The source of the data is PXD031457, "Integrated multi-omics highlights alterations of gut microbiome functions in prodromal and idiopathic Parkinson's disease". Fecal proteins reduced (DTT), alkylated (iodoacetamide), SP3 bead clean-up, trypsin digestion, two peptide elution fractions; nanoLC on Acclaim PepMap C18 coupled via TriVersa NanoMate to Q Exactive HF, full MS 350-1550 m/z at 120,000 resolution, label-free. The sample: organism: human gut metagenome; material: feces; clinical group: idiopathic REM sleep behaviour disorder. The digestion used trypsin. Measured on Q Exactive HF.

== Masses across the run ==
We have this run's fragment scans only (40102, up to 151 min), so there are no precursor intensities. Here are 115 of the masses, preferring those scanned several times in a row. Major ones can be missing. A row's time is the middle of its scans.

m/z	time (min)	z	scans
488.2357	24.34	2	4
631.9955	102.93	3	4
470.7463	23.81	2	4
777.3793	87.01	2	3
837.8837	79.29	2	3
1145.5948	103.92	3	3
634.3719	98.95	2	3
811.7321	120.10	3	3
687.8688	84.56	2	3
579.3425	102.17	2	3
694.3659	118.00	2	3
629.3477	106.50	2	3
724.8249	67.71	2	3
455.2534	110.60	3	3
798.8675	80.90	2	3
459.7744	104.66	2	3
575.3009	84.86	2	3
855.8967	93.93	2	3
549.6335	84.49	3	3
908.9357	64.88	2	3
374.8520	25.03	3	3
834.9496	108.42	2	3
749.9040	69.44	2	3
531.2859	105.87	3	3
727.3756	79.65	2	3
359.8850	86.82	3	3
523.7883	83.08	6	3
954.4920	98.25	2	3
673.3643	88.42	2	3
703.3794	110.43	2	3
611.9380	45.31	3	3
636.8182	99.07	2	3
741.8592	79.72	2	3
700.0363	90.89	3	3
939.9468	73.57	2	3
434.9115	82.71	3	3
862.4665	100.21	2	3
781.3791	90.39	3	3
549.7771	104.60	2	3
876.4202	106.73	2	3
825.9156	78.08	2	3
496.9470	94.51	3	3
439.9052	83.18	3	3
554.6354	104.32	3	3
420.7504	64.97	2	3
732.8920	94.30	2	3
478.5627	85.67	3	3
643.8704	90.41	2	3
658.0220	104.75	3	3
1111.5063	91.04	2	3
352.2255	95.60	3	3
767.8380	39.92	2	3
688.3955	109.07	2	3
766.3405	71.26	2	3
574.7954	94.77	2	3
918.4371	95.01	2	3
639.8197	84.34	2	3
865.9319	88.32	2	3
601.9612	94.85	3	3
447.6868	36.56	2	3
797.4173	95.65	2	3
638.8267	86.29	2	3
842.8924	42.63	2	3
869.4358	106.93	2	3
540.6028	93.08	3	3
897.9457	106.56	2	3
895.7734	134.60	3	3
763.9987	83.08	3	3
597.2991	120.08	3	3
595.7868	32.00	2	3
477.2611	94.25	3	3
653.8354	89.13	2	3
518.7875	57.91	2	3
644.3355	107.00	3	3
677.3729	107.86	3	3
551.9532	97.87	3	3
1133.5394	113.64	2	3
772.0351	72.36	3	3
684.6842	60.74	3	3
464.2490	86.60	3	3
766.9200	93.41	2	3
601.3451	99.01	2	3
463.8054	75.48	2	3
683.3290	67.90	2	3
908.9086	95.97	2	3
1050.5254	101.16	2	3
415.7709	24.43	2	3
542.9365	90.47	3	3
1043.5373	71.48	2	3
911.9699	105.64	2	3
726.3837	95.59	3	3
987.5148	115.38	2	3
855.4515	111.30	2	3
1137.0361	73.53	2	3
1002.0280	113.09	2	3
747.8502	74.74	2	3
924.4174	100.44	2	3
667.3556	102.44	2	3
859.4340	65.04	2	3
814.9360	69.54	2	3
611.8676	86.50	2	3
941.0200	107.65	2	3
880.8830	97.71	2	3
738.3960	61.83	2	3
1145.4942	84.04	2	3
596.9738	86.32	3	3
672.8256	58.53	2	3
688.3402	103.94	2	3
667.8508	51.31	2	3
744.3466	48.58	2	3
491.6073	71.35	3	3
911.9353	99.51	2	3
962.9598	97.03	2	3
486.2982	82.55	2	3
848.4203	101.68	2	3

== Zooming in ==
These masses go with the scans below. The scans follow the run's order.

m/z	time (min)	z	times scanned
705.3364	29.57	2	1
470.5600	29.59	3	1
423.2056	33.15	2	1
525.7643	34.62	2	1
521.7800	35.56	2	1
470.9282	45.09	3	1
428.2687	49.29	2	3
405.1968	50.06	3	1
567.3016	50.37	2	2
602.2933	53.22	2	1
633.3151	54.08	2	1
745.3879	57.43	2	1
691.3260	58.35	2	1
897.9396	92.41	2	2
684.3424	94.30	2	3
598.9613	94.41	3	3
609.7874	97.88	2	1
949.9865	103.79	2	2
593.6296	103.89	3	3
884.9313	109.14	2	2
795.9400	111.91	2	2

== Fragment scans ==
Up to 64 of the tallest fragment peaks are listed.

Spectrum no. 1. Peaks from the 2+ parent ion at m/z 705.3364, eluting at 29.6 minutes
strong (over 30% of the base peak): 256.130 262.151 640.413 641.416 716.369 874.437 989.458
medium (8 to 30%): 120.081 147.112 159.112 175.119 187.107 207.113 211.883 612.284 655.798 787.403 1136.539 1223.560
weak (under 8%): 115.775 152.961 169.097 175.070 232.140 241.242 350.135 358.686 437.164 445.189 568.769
Peak annotations: 175.119 y1 +R, 262.151 y2 +S, 716.369 y6, 358.686 y6 2+, 787.403 y7 +A, 874.437 y8 +S, 989.458 y9 +D, 1136.539 y10 +F, 568.769 y10 2+, 1223.560 y11 +S, 612.284 y11 2+, 655.798 y12 2+ +S, 187.107 b2 +VS, 169.097 b2-H2O, 256.130 b3-H2O, 159.112 a2, 175.070 int(SS), 350.135 int(SFD), 437.164 int(SSFD), 120.081 imm. F
Ranking: {"VSSFDSAPNKDSR": 0.99}

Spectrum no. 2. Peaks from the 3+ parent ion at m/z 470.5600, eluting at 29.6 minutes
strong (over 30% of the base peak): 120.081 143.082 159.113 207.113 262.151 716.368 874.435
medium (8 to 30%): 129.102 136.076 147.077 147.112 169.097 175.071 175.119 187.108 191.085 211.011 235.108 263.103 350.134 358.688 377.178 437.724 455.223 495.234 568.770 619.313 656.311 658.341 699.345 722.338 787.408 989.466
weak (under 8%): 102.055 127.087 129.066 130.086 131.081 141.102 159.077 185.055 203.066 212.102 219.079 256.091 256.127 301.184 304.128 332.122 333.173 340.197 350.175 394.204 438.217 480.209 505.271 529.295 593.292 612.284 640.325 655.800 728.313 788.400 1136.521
The same neutral mass as scan 1, in a different charge state and at about the same time. Recurring here: scan 1's y6 2+, y7, y8, y9, y10, y10 2+, y11 2+ and y12 2+.
Peak annotations: 175.119 y1 +R, 262.151 y2 +S, 377.178 y3 +D, 505.271 y4 +K, 619.313 y5 +N, 716.368 y6 +P, 358.688 y6 2+, 787.408 y7 +A, 394.204 y7 2+, 874.435 y8 +S, 437.724 y8 2+, 989.466 y9 +D, 495.234 y9 2+, 1136.521 y10 +F, 568.770 y10 2+, 612.284 y11 2+ +S, 655.800 y12 2+ +S, 187.108 b2 +VS, 699.345 y6-NH3, 350.175 y6-NH3 2+, 169.097 b2-H2O, 256.127 b3-H2O, 159.113 a2, 131.081 int(SA-CO), 147.077 int(SS-CO), 159.077 int(SA), 175.071 int(SS), 185.055 int(DS-H2O), 203.066 int(DS), 207.113 int(SF-CO), 212.102 int(PN), 235.108 int(SF), 263.103 int(FD), 332.122 int(SFD-H2O), 340.197 int(PNK), 350.134 int(SFD), 455.223 int(PNKD), 120.081 imm. F
Ranking: {"VSSFDSAPNKDSR": 0.99}

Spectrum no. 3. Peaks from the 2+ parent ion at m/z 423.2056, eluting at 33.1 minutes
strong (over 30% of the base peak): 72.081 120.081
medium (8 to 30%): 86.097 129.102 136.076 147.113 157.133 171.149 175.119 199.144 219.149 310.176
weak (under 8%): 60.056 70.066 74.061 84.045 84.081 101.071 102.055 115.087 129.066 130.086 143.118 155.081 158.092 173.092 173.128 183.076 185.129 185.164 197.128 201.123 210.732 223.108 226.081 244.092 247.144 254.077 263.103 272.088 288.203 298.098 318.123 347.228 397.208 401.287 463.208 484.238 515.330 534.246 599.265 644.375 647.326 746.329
Peak annotations: 147.113 y1 +K, 310.176 y2 +Y, 397.208 y3 +S, 484.238 y4 +S, 599.265 y5 +D, 746.329 y6 +F, 247.144 b2 +VF, 129.102 y1-H2O, 130.086 y1-NH3, 219.149 a2, 263.103 int(FD), 72.081 imm. V, 84.081 imm. K-NH3, 120.081 imm. F, 136.076 imm. Y
Ranking: {"VFDSSYK": 0.99}

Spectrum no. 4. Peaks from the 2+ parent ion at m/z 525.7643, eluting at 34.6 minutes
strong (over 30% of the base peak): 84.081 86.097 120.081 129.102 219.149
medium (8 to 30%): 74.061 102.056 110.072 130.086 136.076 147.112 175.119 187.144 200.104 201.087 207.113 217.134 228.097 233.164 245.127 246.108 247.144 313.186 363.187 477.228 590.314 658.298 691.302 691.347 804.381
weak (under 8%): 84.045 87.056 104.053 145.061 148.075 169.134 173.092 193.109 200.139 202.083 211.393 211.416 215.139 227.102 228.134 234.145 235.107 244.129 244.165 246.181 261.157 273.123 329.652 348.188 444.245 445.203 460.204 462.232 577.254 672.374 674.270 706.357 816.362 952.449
Peak annotations: 147.112 y1 +K, 234.145 y2 +S, 348.188 y3 +N, 462.232 y4 +N, 577.254 y5 +D, 691.302 y6 +N, 804.381 y7 +L, 247.144 b2 +VF, 129.102 y1-H2O, 130.086 y1-NH3, 445.203 y4-NH3, 674.270 y6-NH3, 219.149 a2, 200.139 int(LN-CO), 202.083 int(NS), 228.134 int(LN), 233.164 int(FL-CO), 261.157 int(FL), 84.081 imm. K-NH3, 86.097 imm. L/I, 87.056 imm. N, 120.081 imm. F
Ranking: {"VFLNDNNSK": 0.99}

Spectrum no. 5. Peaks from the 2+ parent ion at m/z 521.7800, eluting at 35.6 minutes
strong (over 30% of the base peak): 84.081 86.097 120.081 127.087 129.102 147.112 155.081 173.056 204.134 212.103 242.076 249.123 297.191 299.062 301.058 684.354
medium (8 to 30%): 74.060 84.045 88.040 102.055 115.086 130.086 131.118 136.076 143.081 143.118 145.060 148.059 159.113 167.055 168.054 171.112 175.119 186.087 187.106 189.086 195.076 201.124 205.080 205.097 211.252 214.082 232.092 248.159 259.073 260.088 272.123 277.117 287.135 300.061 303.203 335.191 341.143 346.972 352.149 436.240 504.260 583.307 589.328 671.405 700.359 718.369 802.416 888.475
Peak annotations: 147.112 y1 +K, 204.134 y2 +G, 303.203 y3 +V, 589.328 y6 +TGQ, 718.369 y7 +E, 888.475 y9 +GL, 155.081 b2 +GP, 212.103 b3 +G, 129.102 y1-H2O, 130.086 y1-NH3, 187.106 y2-NH3, 700.359 y7-H2O, 127.087 a2, 287.135 int(TGQ), 74.060 imm. T, 84.045 imm. E-H2O, 84.081 imm. K-NH3, 86.097 imm. L/I, 102.055 imm. E
Ranking: {"GPGLETGQVGK": 0.99}

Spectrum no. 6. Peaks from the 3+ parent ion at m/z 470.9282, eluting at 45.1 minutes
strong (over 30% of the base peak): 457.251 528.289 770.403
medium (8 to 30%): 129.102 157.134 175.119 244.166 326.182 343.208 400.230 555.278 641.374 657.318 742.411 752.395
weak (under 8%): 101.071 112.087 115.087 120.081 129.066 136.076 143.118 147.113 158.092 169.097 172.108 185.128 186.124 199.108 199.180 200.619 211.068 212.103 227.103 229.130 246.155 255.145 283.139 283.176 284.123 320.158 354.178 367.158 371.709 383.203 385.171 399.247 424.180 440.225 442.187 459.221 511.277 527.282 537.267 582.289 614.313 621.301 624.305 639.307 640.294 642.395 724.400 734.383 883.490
Peak annotations: 175.119 y1 +R, 246.155 y2 +A, 343.208 y3 +P, 172.108 y3 2+, 400.230 y4 +G, 200.619 y4 2+, 457.251 y5 +G, 229.130 y5 2+, 528.289 y6 +A, 641.374 y7 +I, 657.318 b7, 770.403 b8 +I, 883.490 b9 +I, 158.092 y1-NH3, 326.182 y3-NH3, 383.203 y4-NH3, 440.225 y5-NH3, 199.108 b2-NH3, 582.289 b6-H2O, 639.307 b7-H2O, 640.294 b7-NH3, 320.158 b7-H2O 2+, 752.395 b8-H2O, 742.411 a8, 101.071 int(AG-CO), 129.066 int(AG), 157.134 int(IA-CO), 169.097 int(PA), 185.128 int(IA), 212.103 int(GGP), 227.103 int(PE), 283.139 int(AGGP), 284.123 int(PEG), 385.171 int(PEGT), 555.278 int(PEGTGI), 112.087 imm. R-NH3
Ranking: {"KSPEGTGIIAGGPAR": 0.99}

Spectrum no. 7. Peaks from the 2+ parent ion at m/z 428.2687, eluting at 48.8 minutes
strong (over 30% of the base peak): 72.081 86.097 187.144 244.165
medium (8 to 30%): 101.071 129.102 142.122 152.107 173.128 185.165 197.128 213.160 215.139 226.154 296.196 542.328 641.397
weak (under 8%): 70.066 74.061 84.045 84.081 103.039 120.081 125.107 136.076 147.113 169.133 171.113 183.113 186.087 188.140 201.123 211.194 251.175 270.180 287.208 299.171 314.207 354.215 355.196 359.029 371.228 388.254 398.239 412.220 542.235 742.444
Peak annotations: 147.113 y1 +K, 244.165 y2 +P, 542.328 y5 +ANL, 641.397 y6 +V, 742.444 y7 +T, 215.139 b2 +LT, 314.207 b3 +V, 129.102 y1-H2O, 226.154 y2-H2O, 197.128 b2-H2O, 296.196 b3-H2O, 187.144 a2, 171.113 int(VA), 173.128 int(TV-CO), 183.113 int(TV-H2O), 186.087 int(AN), 201.123 int(TV), 299.171 int(ANL), 398.239 int(VANL), 70.066 imm. P, 72.081 imm. V, 74.061 imm. T, 84.081 imm. K-NH3, 86.097 imm. L/I
Ranking: {"LTVANLPK": 0.95}

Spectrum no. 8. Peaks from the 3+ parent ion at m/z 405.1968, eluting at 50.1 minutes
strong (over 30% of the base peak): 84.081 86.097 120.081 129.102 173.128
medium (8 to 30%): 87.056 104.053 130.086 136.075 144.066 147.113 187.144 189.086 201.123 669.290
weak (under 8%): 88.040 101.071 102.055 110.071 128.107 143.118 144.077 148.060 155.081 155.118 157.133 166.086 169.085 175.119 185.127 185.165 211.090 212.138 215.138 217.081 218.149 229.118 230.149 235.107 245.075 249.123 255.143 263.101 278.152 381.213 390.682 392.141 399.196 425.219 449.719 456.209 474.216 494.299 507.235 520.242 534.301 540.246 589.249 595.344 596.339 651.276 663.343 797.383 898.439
Peak annotations: 147.113 y1 +K, 278.152 y2 +M, 425.219 y3 +F, 540.246 y4 +D, 669.290 y5 +E, 797.383 y6 +K, 399.196 y6 2+, 898.439 y7 +T, 449.719 y7 2+, 507.235 y8 2+ +D, 201.123 b2 +SI, 129.102 y1-H2O, 130.086 y1-NH3, 651.276 y5-H2O, 390.682 y6-NH3 2+, 173.128 a2, 189.086 int(DT-CO), 212.138 int(TK-H2O), 217.081 int(DT), 229.118 int(ID), 230.149 int(TK), 235.107 int(DF-CO), 245.075 int(ED), 263.101 int(DF), 474.216 int(DTKE), 520.242 int(KEDF), 84.081 imm. K-NH3, 86.097 imm. L/I, 88.040 imm. D, 102.055 imm. E, 104.053 imm. M, 120.081 imm. F
Ranking: {"SIDTKEDFMK": 0.99}

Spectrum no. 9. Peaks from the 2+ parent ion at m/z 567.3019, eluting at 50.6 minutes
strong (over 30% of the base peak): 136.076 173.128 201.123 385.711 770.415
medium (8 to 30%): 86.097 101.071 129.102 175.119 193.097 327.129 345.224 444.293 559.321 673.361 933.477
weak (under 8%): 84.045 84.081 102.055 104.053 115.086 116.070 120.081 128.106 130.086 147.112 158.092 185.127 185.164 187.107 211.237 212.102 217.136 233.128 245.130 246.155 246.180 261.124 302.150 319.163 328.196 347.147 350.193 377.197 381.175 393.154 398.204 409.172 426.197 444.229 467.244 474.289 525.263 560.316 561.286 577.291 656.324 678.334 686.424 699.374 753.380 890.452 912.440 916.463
Peak annotations: 175.119 y1 +R, 246.155 y2 +A, 345.224 y3 +V, 444.293 y4 +V, 559.321 y5 +D, 673.361 y6 +N, 770.415 y7 +P, 385.711 y7 2+, 933.477 y8 +Y, 467.244 y8 2+, 201.123 b2 +TV, 158.092 y1-NH3, 328.196 y3-NH3, 377.197 y7-NH3 2+, 173.128 a2, 212.102 int(PN), 233.128 int(YP-CO), 261.124 int(YP), 327.129 int(PND), 426.197 int(PNDV), 525.263 int(PNDVV), 136.076 imm. Y
Ranking: {"TVYPNDVVAR": 0.99}

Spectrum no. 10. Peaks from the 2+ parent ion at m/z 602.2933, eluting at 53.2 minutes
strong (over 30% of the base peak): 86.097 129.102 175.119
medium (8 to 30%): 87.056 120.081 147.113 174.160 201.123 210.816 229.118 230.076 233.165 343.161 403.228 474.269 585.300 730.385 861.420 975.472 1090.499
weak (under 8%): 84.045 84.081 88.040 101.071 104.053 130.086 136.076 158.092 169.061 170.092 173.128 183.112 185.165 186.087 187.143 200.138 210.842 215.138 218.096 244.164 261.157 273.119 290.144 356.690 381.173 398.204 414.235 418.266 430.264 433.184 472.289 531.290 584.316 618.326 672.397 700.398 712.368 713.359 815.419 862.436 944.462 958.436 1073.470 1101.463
Peak annotations: 175.119 y1 +R, 290.144 y2 +D, 403.228 y3 +L, 474.269 y4 +A, 730.385 y6 +QQ, 861.420 y7 +M, 975.472 y8 +N, 1090.499 y9 +D, 229.118 b2 +ID, 343.161 b3 +N, 158.092 y1-NH3, 273.119 y2-NH3, 584.316 y5-H2O, 585.300 y5-NH3, 712.368 y6-H2O, 713.359 y6-NH3, 356.690 y6-H2O 2+, 958.436 y8-NH3, 1073.470 y9-NH3, 201.123 a2, 230.076 int(DN), 84.045 imm. Q-NH3, 86.097 imm. L/I, 87.056 imm. N, 88.040 imm. D, 101.071 imm. Q, 104.053 imm. M
Ranking: {"IDNMQQALDR": 0.99}

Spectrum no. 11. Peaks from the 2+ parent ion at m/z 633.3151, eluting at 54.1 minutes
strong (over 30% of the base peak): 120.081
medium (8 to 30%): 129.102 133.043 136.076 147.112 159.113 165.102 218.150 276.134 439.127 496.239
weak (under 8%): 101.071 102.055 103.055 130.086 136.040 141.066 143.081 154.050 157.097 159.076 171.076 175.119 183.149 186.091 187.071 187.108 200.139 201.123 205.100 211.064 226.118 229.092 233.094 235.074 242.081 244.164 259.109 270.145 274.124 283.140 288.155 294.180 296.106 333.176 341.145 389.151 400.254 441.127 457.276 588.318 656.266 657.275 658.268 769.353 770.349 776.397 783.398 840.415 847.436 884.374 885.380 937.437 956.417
Peak annotations: 147.112 y1 +K, 400.254 y4 +PGV, 457.276 y5 +G, 588.318 y6 +M, 776.397 y8 +ST, 847.436 y9 +A, 187.108 b2 +SV, 288.155 b3 +T, 129.102 y1-H2O, 130.086 y1-NH3, 270.145 b3-H2O, 159.113 a2
Ranking: {"SVTMASTMGPGVK": 0.99}

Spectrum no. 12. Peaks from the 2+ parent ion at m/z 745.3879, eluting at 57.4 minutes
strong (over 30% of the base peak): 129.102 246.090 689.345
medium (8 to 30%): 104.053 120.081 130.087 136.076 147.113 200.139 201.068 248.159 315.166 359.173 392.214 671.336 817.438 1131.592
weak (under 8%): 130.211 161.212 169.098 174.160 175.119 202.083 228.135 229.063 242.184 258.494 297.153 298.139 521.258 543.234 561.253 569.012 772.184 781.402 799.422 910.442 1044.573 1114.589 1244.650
Peak annotations: 147.113 y1 +K, 248.159 y2 +T, 392.214 y4 +GS, 521.258 y5 +E, 689.345 y7 +PA, 817.438 y8 +K, 1044.573 y10 +NL, 1131.592 y11 +S, 246.090 b2 +MN, 359.173 b3 +L, 129.102 y1-H2O, 130.087 y1-NH3, 671.336 y7-H2O, 799.422 y8-H2O, 1114.589 y11-NH3, 229.063 b2-NH3, 169.098 int(PA), 200.139 int(NL-CO), 202.083 int(SN), 228.135 int(NL), 242.184 int(LK), 297.153 int(NLS-H2O), 298.139 int(PAE), 315.166 int(NLS), 104.053 imm. M
Ranking: {"MNLSNLKPAEGSTK": 0.99}

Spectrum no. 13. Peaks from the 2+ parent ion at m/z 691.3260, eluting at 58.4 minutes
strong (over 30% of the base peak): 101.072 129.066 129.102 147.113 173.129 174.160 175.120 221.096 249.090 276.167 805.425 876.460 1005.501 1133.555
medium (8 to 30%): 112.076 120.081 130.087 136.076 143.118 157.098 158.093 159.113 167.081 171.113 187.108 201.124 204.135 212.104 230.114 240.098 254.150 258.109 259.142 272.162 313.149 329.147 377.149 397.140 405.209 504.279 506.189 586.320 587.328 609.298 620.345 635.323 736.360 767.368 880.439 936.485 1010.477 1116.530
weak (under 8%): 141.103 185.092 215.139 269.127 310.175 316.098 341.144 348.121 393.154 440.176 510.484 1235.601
Peak annotations: 175.120 y1 +R, 276.167 y2 +T, 405.209 y3 +E, 504.279 y4 +V, 635.323 y5 +M, 805.425 y7 +LG, 876.460 y8 +A, 1005.501 y9 +E, 1133.555 y10 +Q, 249.090 b2 +M(ox)T, 377.149 b3 +Q, 506.189 b4 +E, 158.093 y1-NH3, 259.142 y2-NH3, 1116.530 y10-NH3, 609.298 y11-NH3 2+, 185.092 b2-CH4SO, 313.149 b3-CH4SO, 221.096 a2, 143.118 int(LG-CO), 171.113 int(LG), 212.104 int(TQ-H2O), 230.114 int(TQ), 240.098 int(QE-H2O), 258.109 int(QE), 329.147 int(QEA), 101.072 imm. Q
Ranking: {"M(ox)TQEALGMVETR": 0.99}

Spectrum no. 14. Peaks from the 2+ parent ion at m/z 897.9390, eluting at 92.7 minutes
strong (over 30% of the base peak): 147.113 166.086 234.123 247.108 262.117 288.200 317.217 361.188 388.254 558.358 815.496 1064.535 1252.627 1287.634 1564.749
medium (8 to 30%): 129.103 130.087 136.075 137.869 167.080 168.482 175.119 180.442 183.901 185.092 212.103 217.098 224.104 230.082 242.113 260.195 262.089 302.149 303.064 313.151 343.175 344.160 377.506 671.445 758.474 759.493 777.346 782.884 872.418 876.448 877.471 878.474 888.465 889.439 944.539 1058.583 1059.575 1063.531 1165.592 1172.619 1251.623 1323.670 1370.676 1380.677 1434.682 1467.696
Peak annotations: 147.113 y1 +K, 260.195 y2 +L, 317.217 y3 +G, 388.254 y4 +A, 558.358 y6 +GL, 671.445 y7 +L, 758.474 y8 +S, 815.496 y9 +G, 944.539 y10 +E, 1058.583 y11 +N, 1172.619 y12 +N, 1287.634 y13 +D, 1434.682 y14 +M(ox), 262.117 b2 +NF, 361.188 b3 +V, 129.103 y1-H2O, 130.087 y1-NH3, 343.175 b3-H2O, 344.160 b3-NH3, 234.123 a2, 247.108 int(VM(ox))
Ranking: {"NFVM(ox)DNNEGSLGLAGLK": 0.99}

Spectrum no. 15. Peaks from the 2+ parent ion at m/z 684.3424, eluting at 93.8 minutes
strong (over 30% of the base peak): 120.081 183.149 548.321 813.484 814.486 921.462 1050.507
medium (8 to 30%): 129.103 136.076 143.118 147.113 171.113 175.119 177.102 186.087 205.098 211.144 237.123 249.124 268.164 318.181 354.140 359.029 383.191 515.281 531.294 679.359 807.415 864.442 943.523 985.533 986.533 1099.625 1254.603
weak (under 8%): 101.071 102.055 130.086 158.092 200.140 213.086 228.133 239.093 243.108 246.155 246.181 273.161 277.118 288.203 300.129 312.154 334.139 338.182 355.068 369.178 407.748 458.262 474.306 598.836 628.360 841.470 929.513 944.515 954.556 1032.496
Peak annotations: 175.119 y1 +R, 338.182 y2 +Y, 548.321 y4 +PL, 679.359 y5 +M, 807.415 y6 +Q, 864.442 y7 +G, 921.462 y8 +G, 1050.507 y9 +E, 1254.603 y11 +GF, 171.113 b2 +IG, 318.181 b3 +F, 158.092 y1-NH3, 531.294 y4-NH3, 1032.496 y9-H2O, 143.118 a2, 177.102 int(GF-CO), 183.149 int(PL-CO), 186.087 int(GQ), 205.098 int(GF), 211.144 int(PL), 243.108 int(GGQ), 249.124 int(FE-CO), 277.118 int(FE), 334.139 int(GFE), 101.071 imm. Q, 102.055 imm. E, 120.081 imm. F, 136.076 imm. Y
Ranking: {"IGFEGGQMPLYR": 0.99}
Likely co-fragmented peptide: VAPLGDPIEVTVR, charge 2, m/z 683.39; its peaks: 268.164 b3, 474.306 y4, 813.484 y7, 985.533 y9

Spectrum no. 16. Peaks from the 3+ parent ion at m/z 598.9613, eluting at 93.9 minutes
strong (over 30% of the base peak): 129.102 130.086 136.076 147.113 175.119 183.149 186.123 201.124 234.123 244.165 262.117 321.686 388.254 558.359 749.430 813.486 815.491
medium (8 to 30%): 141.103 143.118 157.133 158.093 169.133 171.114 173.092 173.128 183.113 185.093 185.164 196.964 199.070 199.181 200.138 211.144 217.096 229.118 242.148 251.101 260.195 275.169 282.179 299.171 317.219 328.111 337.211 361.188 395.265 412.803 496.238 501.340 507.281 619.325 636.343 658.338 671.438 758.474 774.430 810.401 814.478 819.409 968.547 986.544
The same neutral mass as scan 14, in a different charge state. Shared peaks include that scan's y1, y2, y3, y4, y6, y7, y8 and y9.
Peak annotations: 147.113 y1 +K, 260.195 y2 +L, 317.219 y3 +G, 388.254 y4 +A, 501.340 y5 +L, 558.359 y6 +G, 671.438 y7 +L, 758.474 y8 +S, 815.491 y9 +G, 262.117 b2 +NF, 361.188 b3 +V, 129.102 y1-H2O, 130.086 y1-NH3, 234.123 a2, 242.148 int(GLA), 299.171 int(GLAG)
Ranking: {"NFVM(ox)DNNEGSLGLAGLK": 0.99}

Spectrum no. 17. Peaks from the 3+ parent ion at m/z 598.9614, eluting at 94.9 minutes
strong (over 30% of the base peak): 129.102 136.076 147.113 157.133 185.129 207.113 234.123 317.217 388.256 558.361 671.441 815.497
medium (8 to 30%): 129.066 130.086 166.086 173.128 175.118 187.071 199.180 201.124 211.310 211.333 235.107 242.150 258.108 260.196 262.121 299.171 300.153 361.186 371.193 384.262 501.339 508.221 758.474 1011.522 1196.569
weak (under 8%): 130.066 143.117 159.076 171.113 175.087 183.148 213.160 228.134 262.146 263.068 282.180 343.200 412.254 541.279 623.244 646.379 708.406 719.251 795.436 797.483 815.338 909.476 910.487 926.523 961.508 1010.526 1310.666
Same precursor as scan 16. The peaks in common include that scan's y2, y3, y4, y5, y6, y7, y8 and y9.
Peak annotations: 147.113 y1 +K, 260.196 y2 +L, 317.217 y3 +G, 388.256 y4 +A, 501.339 y5 +L, 558.361 y6 +G, 671.441 y7 +L, 758.474 y8 +S, 815.497 y9 +G, 262.121 b2 +NF, 361.186 b3 +V, 508.221 b4 +M(ox), 623.244 b5 +D, 129.102 y1-H2O, 130.086 y1-NH3, 797.483 y9-H2O, 926.523 y10-H2O, 234.123 a2, 129.066 int(AG), 143.117 int(LG-CO), 157.133 int(LA-CO), 159.076 int(EG-CO), 171.113 int(LG), 173.128 int(SL-CO), 185.129 int(LA), 187.071 int(EG), 201.124 int(SL), 242.150 int(GLA), 263.068 int(M(ox)D), 299.171 int(GLAG)
Ranking: {"NFVM(ox)DNNEGSLGLAGLK": 0.99}

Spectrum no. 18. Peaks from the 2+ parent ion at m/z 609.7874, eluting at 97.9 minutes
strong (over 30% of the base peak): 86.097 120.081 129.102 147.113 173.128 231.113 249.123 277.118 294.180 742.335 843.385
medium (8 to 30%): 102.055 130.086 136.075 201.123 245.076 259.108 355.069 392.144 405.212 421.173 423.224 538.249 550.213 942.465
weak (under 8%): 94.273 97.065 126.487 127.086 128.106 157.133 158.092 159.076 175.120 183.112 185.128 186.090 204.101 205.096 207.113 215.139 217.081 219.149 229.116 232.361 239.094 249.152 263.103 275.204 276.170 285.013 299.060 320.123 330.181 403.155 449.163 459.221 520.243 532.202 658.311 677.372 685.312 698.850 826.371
Peak annotations: 147.113 y1 +K, 294.180 y2 +F, 423.224 y3 +E, 538.249 y4 +D, 685.312 y5 +F, 742.335 y6 +G, 843.385 y7 +T, 277.118 b2 +EF, 129.102 y1-H2O, 130.086 y1-NH3, 276.170 y2-H2O, 405.212 y3-H2O, 520.243 y4-H2O, 259.108 b2-H2O, 459.221 b4-H2O, 102.055 a1, 249.123 a2, 159.076 int(TG), 173.128 int(VT-CO), 183.112 int(VT-H2O), 201.123 int(VT), 205.096 int(GF), 217.081 int(DE-CO), 245.076 int(DE), 263.103 int(FD), 320.123 int(GFD), 392.144 int(FDE), 421.173 int(TGFD), 449.163 int(GFDE), 120.081 imm. F
Ranking: {"EFVTGFDEFK": 0.99}

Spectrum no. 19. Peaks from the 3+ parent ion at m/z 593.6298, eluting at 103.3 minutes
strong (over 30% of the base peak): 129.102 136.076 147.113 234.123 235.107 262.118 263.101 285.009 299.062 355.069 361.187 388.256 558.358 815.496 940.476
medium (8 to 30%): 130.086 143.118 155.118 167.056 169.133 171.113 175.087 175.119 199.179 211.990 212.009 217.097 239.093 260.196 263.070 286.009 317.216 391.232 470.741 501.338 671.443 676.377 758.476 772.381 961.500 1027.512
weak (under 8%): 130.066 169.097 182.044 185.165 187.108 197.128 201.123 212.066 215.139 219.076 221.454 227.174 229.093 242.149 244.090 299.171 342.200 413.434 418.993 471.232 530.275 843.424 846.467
Compared with scan 16, the neutral mass is about 15.99 Da lighter. Recurring here: scan 16's y2, y3, y4, y5, y6, y7, y8 and y9.
Peak annotations: 147.113 y1 +K, 260.196 y2 +L, 317.216 y3 +G, 388.256 y4 +A, 501.338 y5 +L, 558.358 y6 +G, 671.443 y7 +L, 758.476 y8 +S, 815.496 y9 +G, 262.118 b2 +NF, 361.187 b3 +V, 129.102 y1-H2O, 130.086 y1-NH3, 234.123 a2, 242.149 int(GLA), 299.171 int(GLAG)
Ranking: {"NFVMDNNEGSLGLAGLK": 0.99}

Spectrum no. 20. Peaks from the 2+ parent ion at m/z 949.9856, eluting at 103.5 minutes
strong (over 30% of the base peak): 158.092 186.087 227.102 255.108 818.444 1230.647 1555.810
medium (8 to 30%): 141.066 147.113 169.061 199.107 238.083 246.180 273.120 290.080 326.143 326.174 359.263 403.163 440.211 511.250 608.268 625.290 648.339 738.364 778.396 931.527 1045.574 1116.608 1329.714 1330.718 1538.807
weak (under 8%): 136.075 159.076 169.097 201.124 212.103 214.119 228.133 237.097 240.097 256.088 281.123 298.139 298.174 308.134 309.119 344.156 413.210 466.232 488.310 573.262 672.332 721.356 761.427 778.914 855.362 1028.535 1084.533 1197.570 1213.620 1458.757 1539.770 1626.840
Peak annotations: 147.113 y1 +K, 246.180 y2 +V, 359.263 y3 +L, 488.310 y4 +E, 648.339 y5 +C(cam), 761.427 y6 +L, 818.444 y7 +G, 931.527 y8 +L, 1045.574 y9 +N, 1116.608 y10 +A, 1230.647 y11 +N, 1329.714 y12 +V, 1458.757 y13 +E, 1555.810 y14 +P, 1626.840 y15 +A, 186.087 b2 +NA, 273.120 b3 +S, 344.156 b4 +A, 1028.535 y9-NH3, 1213.620 y11-NH3, 169.061 b2-NH3, 255.108 b3-H2O, 256.088 b3-NH3, 326.143 b4-H2O, 158.092 a2, 141.066 int(AS-H2O), 159.076 int(AS), 169.097 int(AP), 199.107 int(PE-CO), 214.119 int(VN), 227.102 int(PE), 228.133 int(NL), 290.080 int(C(cam)E), 298.139 int(APE), 403.163 int(LC(cam)E), 413.210 int(NANL), 440.211 int(PEVN), 511.250 int(PEVNA), 625.290 int(PEVNAN), 1330.718 y12 isotope
Ranking: {"NASAPEVNANLGLC(cam)ELVK": 0.99}

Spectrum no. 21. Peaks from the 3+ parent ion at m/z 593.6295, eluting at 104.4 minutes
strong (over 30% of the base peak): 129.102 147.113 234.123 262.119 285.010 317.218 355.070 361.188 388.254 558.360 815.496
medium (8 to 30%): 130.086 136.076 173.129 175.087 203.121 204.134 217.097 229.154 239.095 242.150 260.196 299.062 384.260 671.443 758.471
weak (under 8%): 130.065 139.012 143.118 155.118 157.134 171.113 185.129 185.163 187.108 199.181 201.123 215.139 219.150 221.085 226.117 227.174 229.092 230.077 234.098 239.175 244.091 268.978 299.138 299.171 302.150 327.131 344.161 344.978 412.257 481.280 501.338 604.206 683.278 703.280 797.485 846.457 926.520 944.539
The same precursor as scan 19. Recurring here: scan 19's y2, y3, y4, y5, y6, y7, y8 and y9.
Peak annotations: 147.113 y1 +K, 260.196 y2 +L, 317.218 y3 +G, 388.254 y4 +A, 501.338 y5 +L, 558.360 y6 +G, 671.443 y7 +L, 758.471 y8 +S, 815.496 y9 +G, 944.539 y10 +E, 262.119 b2 +NF, 361.188 b3 +V, 129.102 y1-H2O, 130.086 y1-NH3, 797.485 y9-H2O, 926.520 y10-H2O, 344.161 b3-NH3, 703.280 b6-H2O, 234.123 a2, 143.118 int(LG-CO), 157.134 int(LA-CO), 171.113 int(LG), 173.129 int(SL-CO), 185.129 int(LA), 201.123 int(SL), 229.092 int(NN), 230.077 int(DN), 242.150 int(GLA), 244.091 int(NE), 299.171 int(GLAG)
Ranking: {"NFVMDNNEGSLGLAGLK": 0.99}

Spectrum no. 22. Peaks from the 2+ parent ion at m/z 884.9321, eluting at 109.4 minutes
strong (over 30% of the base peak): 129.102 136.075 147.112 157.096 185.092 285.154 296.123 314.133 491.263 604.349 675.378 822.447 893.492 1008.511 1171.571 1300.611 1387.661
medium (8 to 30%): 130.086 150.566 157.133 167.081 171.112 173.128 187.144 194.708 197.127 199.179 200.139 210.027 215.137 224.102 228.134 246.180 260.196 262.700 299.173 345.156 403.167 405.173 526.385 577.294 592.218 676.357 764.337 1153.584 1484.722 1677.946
Peak annotations: 147.112 y1 +K, 246.180 y2 +V, 491.263 y4 +NM, 604.349 y5 +I, 675.378 y6 +A, 822.447 y7 +F, 893.492 y8 +A, 1008.511 y9 +D, 1171.571 y10 +Y, 1300.611 y11 +Q(deam), 1387.661 y12 +S, 1484.722 y13 +P, 171.112 b2 +LG, 285.154 b3 +N, 129.102 y1-H2O, 130.086 y1-NH3, 1153.584 y10-H2O, 577.294 y10-H2O 2+, 157.096 int(PS-CO), 167.081 int(PS-H2O), 185.092 int(PS), 200.139 int(IN-CO), 228.134 int(IN), 296.123 int(PSQ(deam)-H2O), 299.173 int(AIN), 314.133 int(PSQ(deam)), 345.156 int(NMV), 405.173 int(DAFA), 592.218 int(PSQ(deam)YD), 136.075 imm. Y
Ranking: {"LGNPSQ(deam)YDAFAINMVK": 0.99}

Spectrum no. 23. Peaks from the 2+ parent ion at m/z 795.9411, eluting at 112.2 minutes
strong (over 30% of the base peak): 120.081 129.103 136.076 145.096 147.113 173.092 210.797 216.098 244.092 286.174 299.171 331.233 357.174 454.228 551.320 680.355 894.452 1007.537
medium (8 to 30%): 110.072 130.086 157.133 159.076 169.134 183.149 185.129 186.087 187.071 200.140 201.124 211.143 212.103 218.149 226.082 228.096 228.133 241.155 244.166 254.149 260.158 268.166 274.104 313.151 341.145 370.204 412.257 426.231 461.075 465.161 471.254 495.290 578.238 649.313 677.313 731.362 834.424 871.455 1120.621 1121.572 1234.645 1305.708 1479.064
Peak annotations: 147.113 y1 +K, 218.149 y2 +A, 331.233 y3 +I, 551.320 y5 +GY, 680.355 y6 +E, 894.452 y8 +VD, 1007.537 y9 +L, 1120.621 y10 +I, 1305.708 y12 +AN, 173.092 b2 +TA, 286.174 b3 +I, 471.254 b5 +AN, 129.103 y1-H2O, 130.086 y1-NH3, 200.140 y2-H2O, 201.124 y2-NH3, 268.166 b3-H2O, 454.228 b5-NH3, 145.096 a2, 157.133 int(AI-CO), 159.076 int(EG-CO), 185.129 int(AI), 186.087 int(AN), 187.071 int(EG), 228.133 int(NI), 299.171 int(IAN), 370.204 int(AIAN), 412.257 int(IANI), 465.161 int(DEGY), 136.076 imm. Y
Ranking: {"TAIANILVDEGYIAK": 0.99}

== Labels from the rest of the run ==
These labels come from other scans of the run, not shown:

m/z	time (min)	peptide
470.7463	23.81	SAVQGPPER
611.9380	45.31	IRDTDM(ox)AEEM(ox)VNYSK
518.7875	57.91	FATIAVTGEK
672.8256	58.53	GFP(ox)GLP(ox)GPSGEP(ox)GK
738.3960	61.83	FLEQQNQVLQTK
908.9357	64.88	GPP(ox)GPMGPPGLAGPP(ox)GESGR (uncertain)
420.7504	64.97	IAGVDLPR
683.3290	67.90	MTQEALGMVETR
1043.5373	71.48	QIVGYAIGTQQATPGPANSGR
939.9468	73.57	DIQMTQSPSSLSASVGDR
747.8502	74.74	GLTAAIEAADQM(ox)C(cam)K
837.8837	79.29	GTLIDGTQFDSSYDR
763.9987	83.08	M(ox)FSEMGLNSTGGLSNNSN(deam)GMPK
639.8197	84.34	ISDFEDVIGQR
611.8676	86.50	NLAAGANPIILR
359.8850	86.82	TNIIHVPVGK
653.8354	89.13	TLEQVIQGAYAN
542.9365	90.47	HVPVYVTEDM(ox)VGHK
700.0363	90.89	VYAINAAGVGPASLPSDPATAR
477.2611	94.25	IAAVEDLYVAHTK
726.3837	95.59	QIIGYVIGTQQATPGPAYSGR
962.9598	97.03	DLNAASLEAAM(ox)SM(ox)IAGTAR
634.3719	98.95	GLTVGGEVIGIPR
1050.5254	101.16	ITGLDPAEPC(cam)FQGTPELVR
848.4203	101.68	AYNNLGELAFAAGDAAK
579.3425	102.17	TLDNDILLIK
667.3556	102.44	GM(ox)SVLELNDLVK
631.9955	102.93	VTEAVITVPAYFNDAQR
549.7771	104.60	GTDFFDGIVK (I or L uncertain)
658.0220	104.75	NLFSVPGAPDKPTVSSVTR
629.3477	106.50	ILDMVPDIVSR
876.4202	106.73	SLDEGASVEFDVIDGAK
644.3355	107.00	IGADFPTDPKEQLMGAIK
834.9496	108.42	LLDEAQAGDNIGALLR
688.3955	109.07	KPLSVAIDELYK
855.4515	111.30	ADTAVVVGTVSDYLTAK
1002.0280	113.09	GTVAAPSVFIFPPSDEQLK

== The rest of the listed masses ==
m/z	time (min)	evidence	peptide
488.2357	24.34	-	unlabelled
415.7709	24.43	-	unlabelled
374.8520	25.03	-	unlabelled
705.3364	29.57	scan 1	VSSFDSAPNKDSR
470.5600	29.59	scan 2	VSSFDSAPNKDSR
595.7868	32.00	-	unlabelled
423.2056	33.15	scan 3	VFDSSYK
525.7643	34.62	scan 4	VFLNDNNSK
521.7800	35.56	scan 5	GPGLETGQVGK
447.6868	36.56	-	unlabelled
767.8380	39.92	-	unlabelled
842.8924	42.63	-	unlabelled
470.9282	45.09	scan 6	KSPEGTGIIAGGPAR
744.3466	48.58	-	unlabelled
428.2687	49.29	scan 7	LTVANLPK
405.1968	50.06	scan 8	SIDTKEDFMK
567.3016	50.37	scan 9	TVYPNDVVAR
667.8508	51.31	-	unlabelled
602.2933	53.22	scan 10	IDNMQQALDR
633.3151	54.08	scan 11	SVTMASTMGPGVK
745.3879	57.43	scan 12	MNLSNLKPAEGSTK
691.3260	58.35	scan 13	M(ox)TQEALGMVETR
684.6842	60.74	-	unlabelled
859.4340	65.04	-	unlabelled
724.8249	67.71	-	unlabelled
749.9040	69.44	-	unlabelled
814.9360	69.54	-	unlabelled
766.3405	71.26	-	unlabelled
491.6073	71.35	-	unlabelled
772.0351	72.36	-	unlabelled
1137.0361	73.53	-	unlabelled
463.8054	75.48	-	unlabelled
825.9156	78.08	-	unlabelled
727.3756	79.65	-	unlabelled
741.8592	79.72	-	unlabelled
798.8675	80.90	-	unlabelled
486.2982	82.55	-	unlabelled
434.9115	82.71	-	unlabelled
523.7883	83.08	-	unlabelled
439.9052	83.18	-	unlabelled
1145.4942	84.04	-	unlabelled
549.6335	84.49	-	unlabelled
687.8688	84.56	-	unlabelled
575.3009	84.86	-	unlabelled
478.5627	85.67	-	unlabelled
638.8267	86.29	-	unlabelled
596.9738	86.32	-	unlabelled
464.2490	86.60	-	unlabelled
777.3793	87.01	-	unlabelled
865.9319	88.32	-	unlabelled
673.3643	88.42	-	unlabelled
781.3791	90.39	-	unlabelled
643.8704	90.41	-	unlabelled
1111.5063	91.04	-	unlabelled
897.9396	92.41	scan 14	NFVM(ox)DNNEGSLGLAGLK
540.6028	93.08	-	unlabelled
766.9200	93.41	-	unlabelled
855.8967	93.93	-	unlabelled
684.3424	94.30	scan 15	IGFEGGQMPLYR
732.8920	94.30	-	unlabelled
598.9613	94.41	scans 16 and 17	NFVM(ox)DNNEGSLGLAGLK
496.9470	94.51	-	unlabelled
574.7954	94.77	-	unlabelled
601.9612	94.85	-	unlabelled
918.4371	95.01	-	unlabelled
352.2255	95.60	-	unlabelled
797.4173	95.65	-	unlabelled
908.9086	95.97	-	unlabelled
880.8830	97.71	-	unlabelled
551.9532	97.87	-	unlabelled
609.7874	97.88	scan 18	EFVTGFDEFK
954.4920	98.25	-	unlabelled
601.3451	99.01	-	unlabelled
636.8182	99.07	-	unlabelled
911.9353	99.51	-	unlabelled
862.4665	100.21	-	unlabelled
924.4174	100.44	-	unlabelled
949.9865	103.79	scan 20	NASAPEVNANLGLC(cam)ELVK
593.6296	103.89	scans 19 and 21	NFVMDNNEGSLGLAGLK
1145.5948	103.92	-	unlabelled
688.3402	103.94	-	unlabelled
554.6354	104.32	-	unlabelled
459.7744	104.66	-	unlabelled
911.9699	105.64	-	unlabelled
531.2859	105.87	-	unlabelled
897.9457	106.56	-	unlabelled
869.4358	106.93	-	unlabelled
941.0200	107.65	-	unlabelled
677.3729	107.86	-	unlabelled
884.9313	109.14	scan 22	LGNPSQ(deam)YDAFAINMVK
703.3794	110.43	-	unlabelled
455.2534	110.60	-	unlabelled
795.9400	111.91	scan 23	TAIANILVDEGYIAK
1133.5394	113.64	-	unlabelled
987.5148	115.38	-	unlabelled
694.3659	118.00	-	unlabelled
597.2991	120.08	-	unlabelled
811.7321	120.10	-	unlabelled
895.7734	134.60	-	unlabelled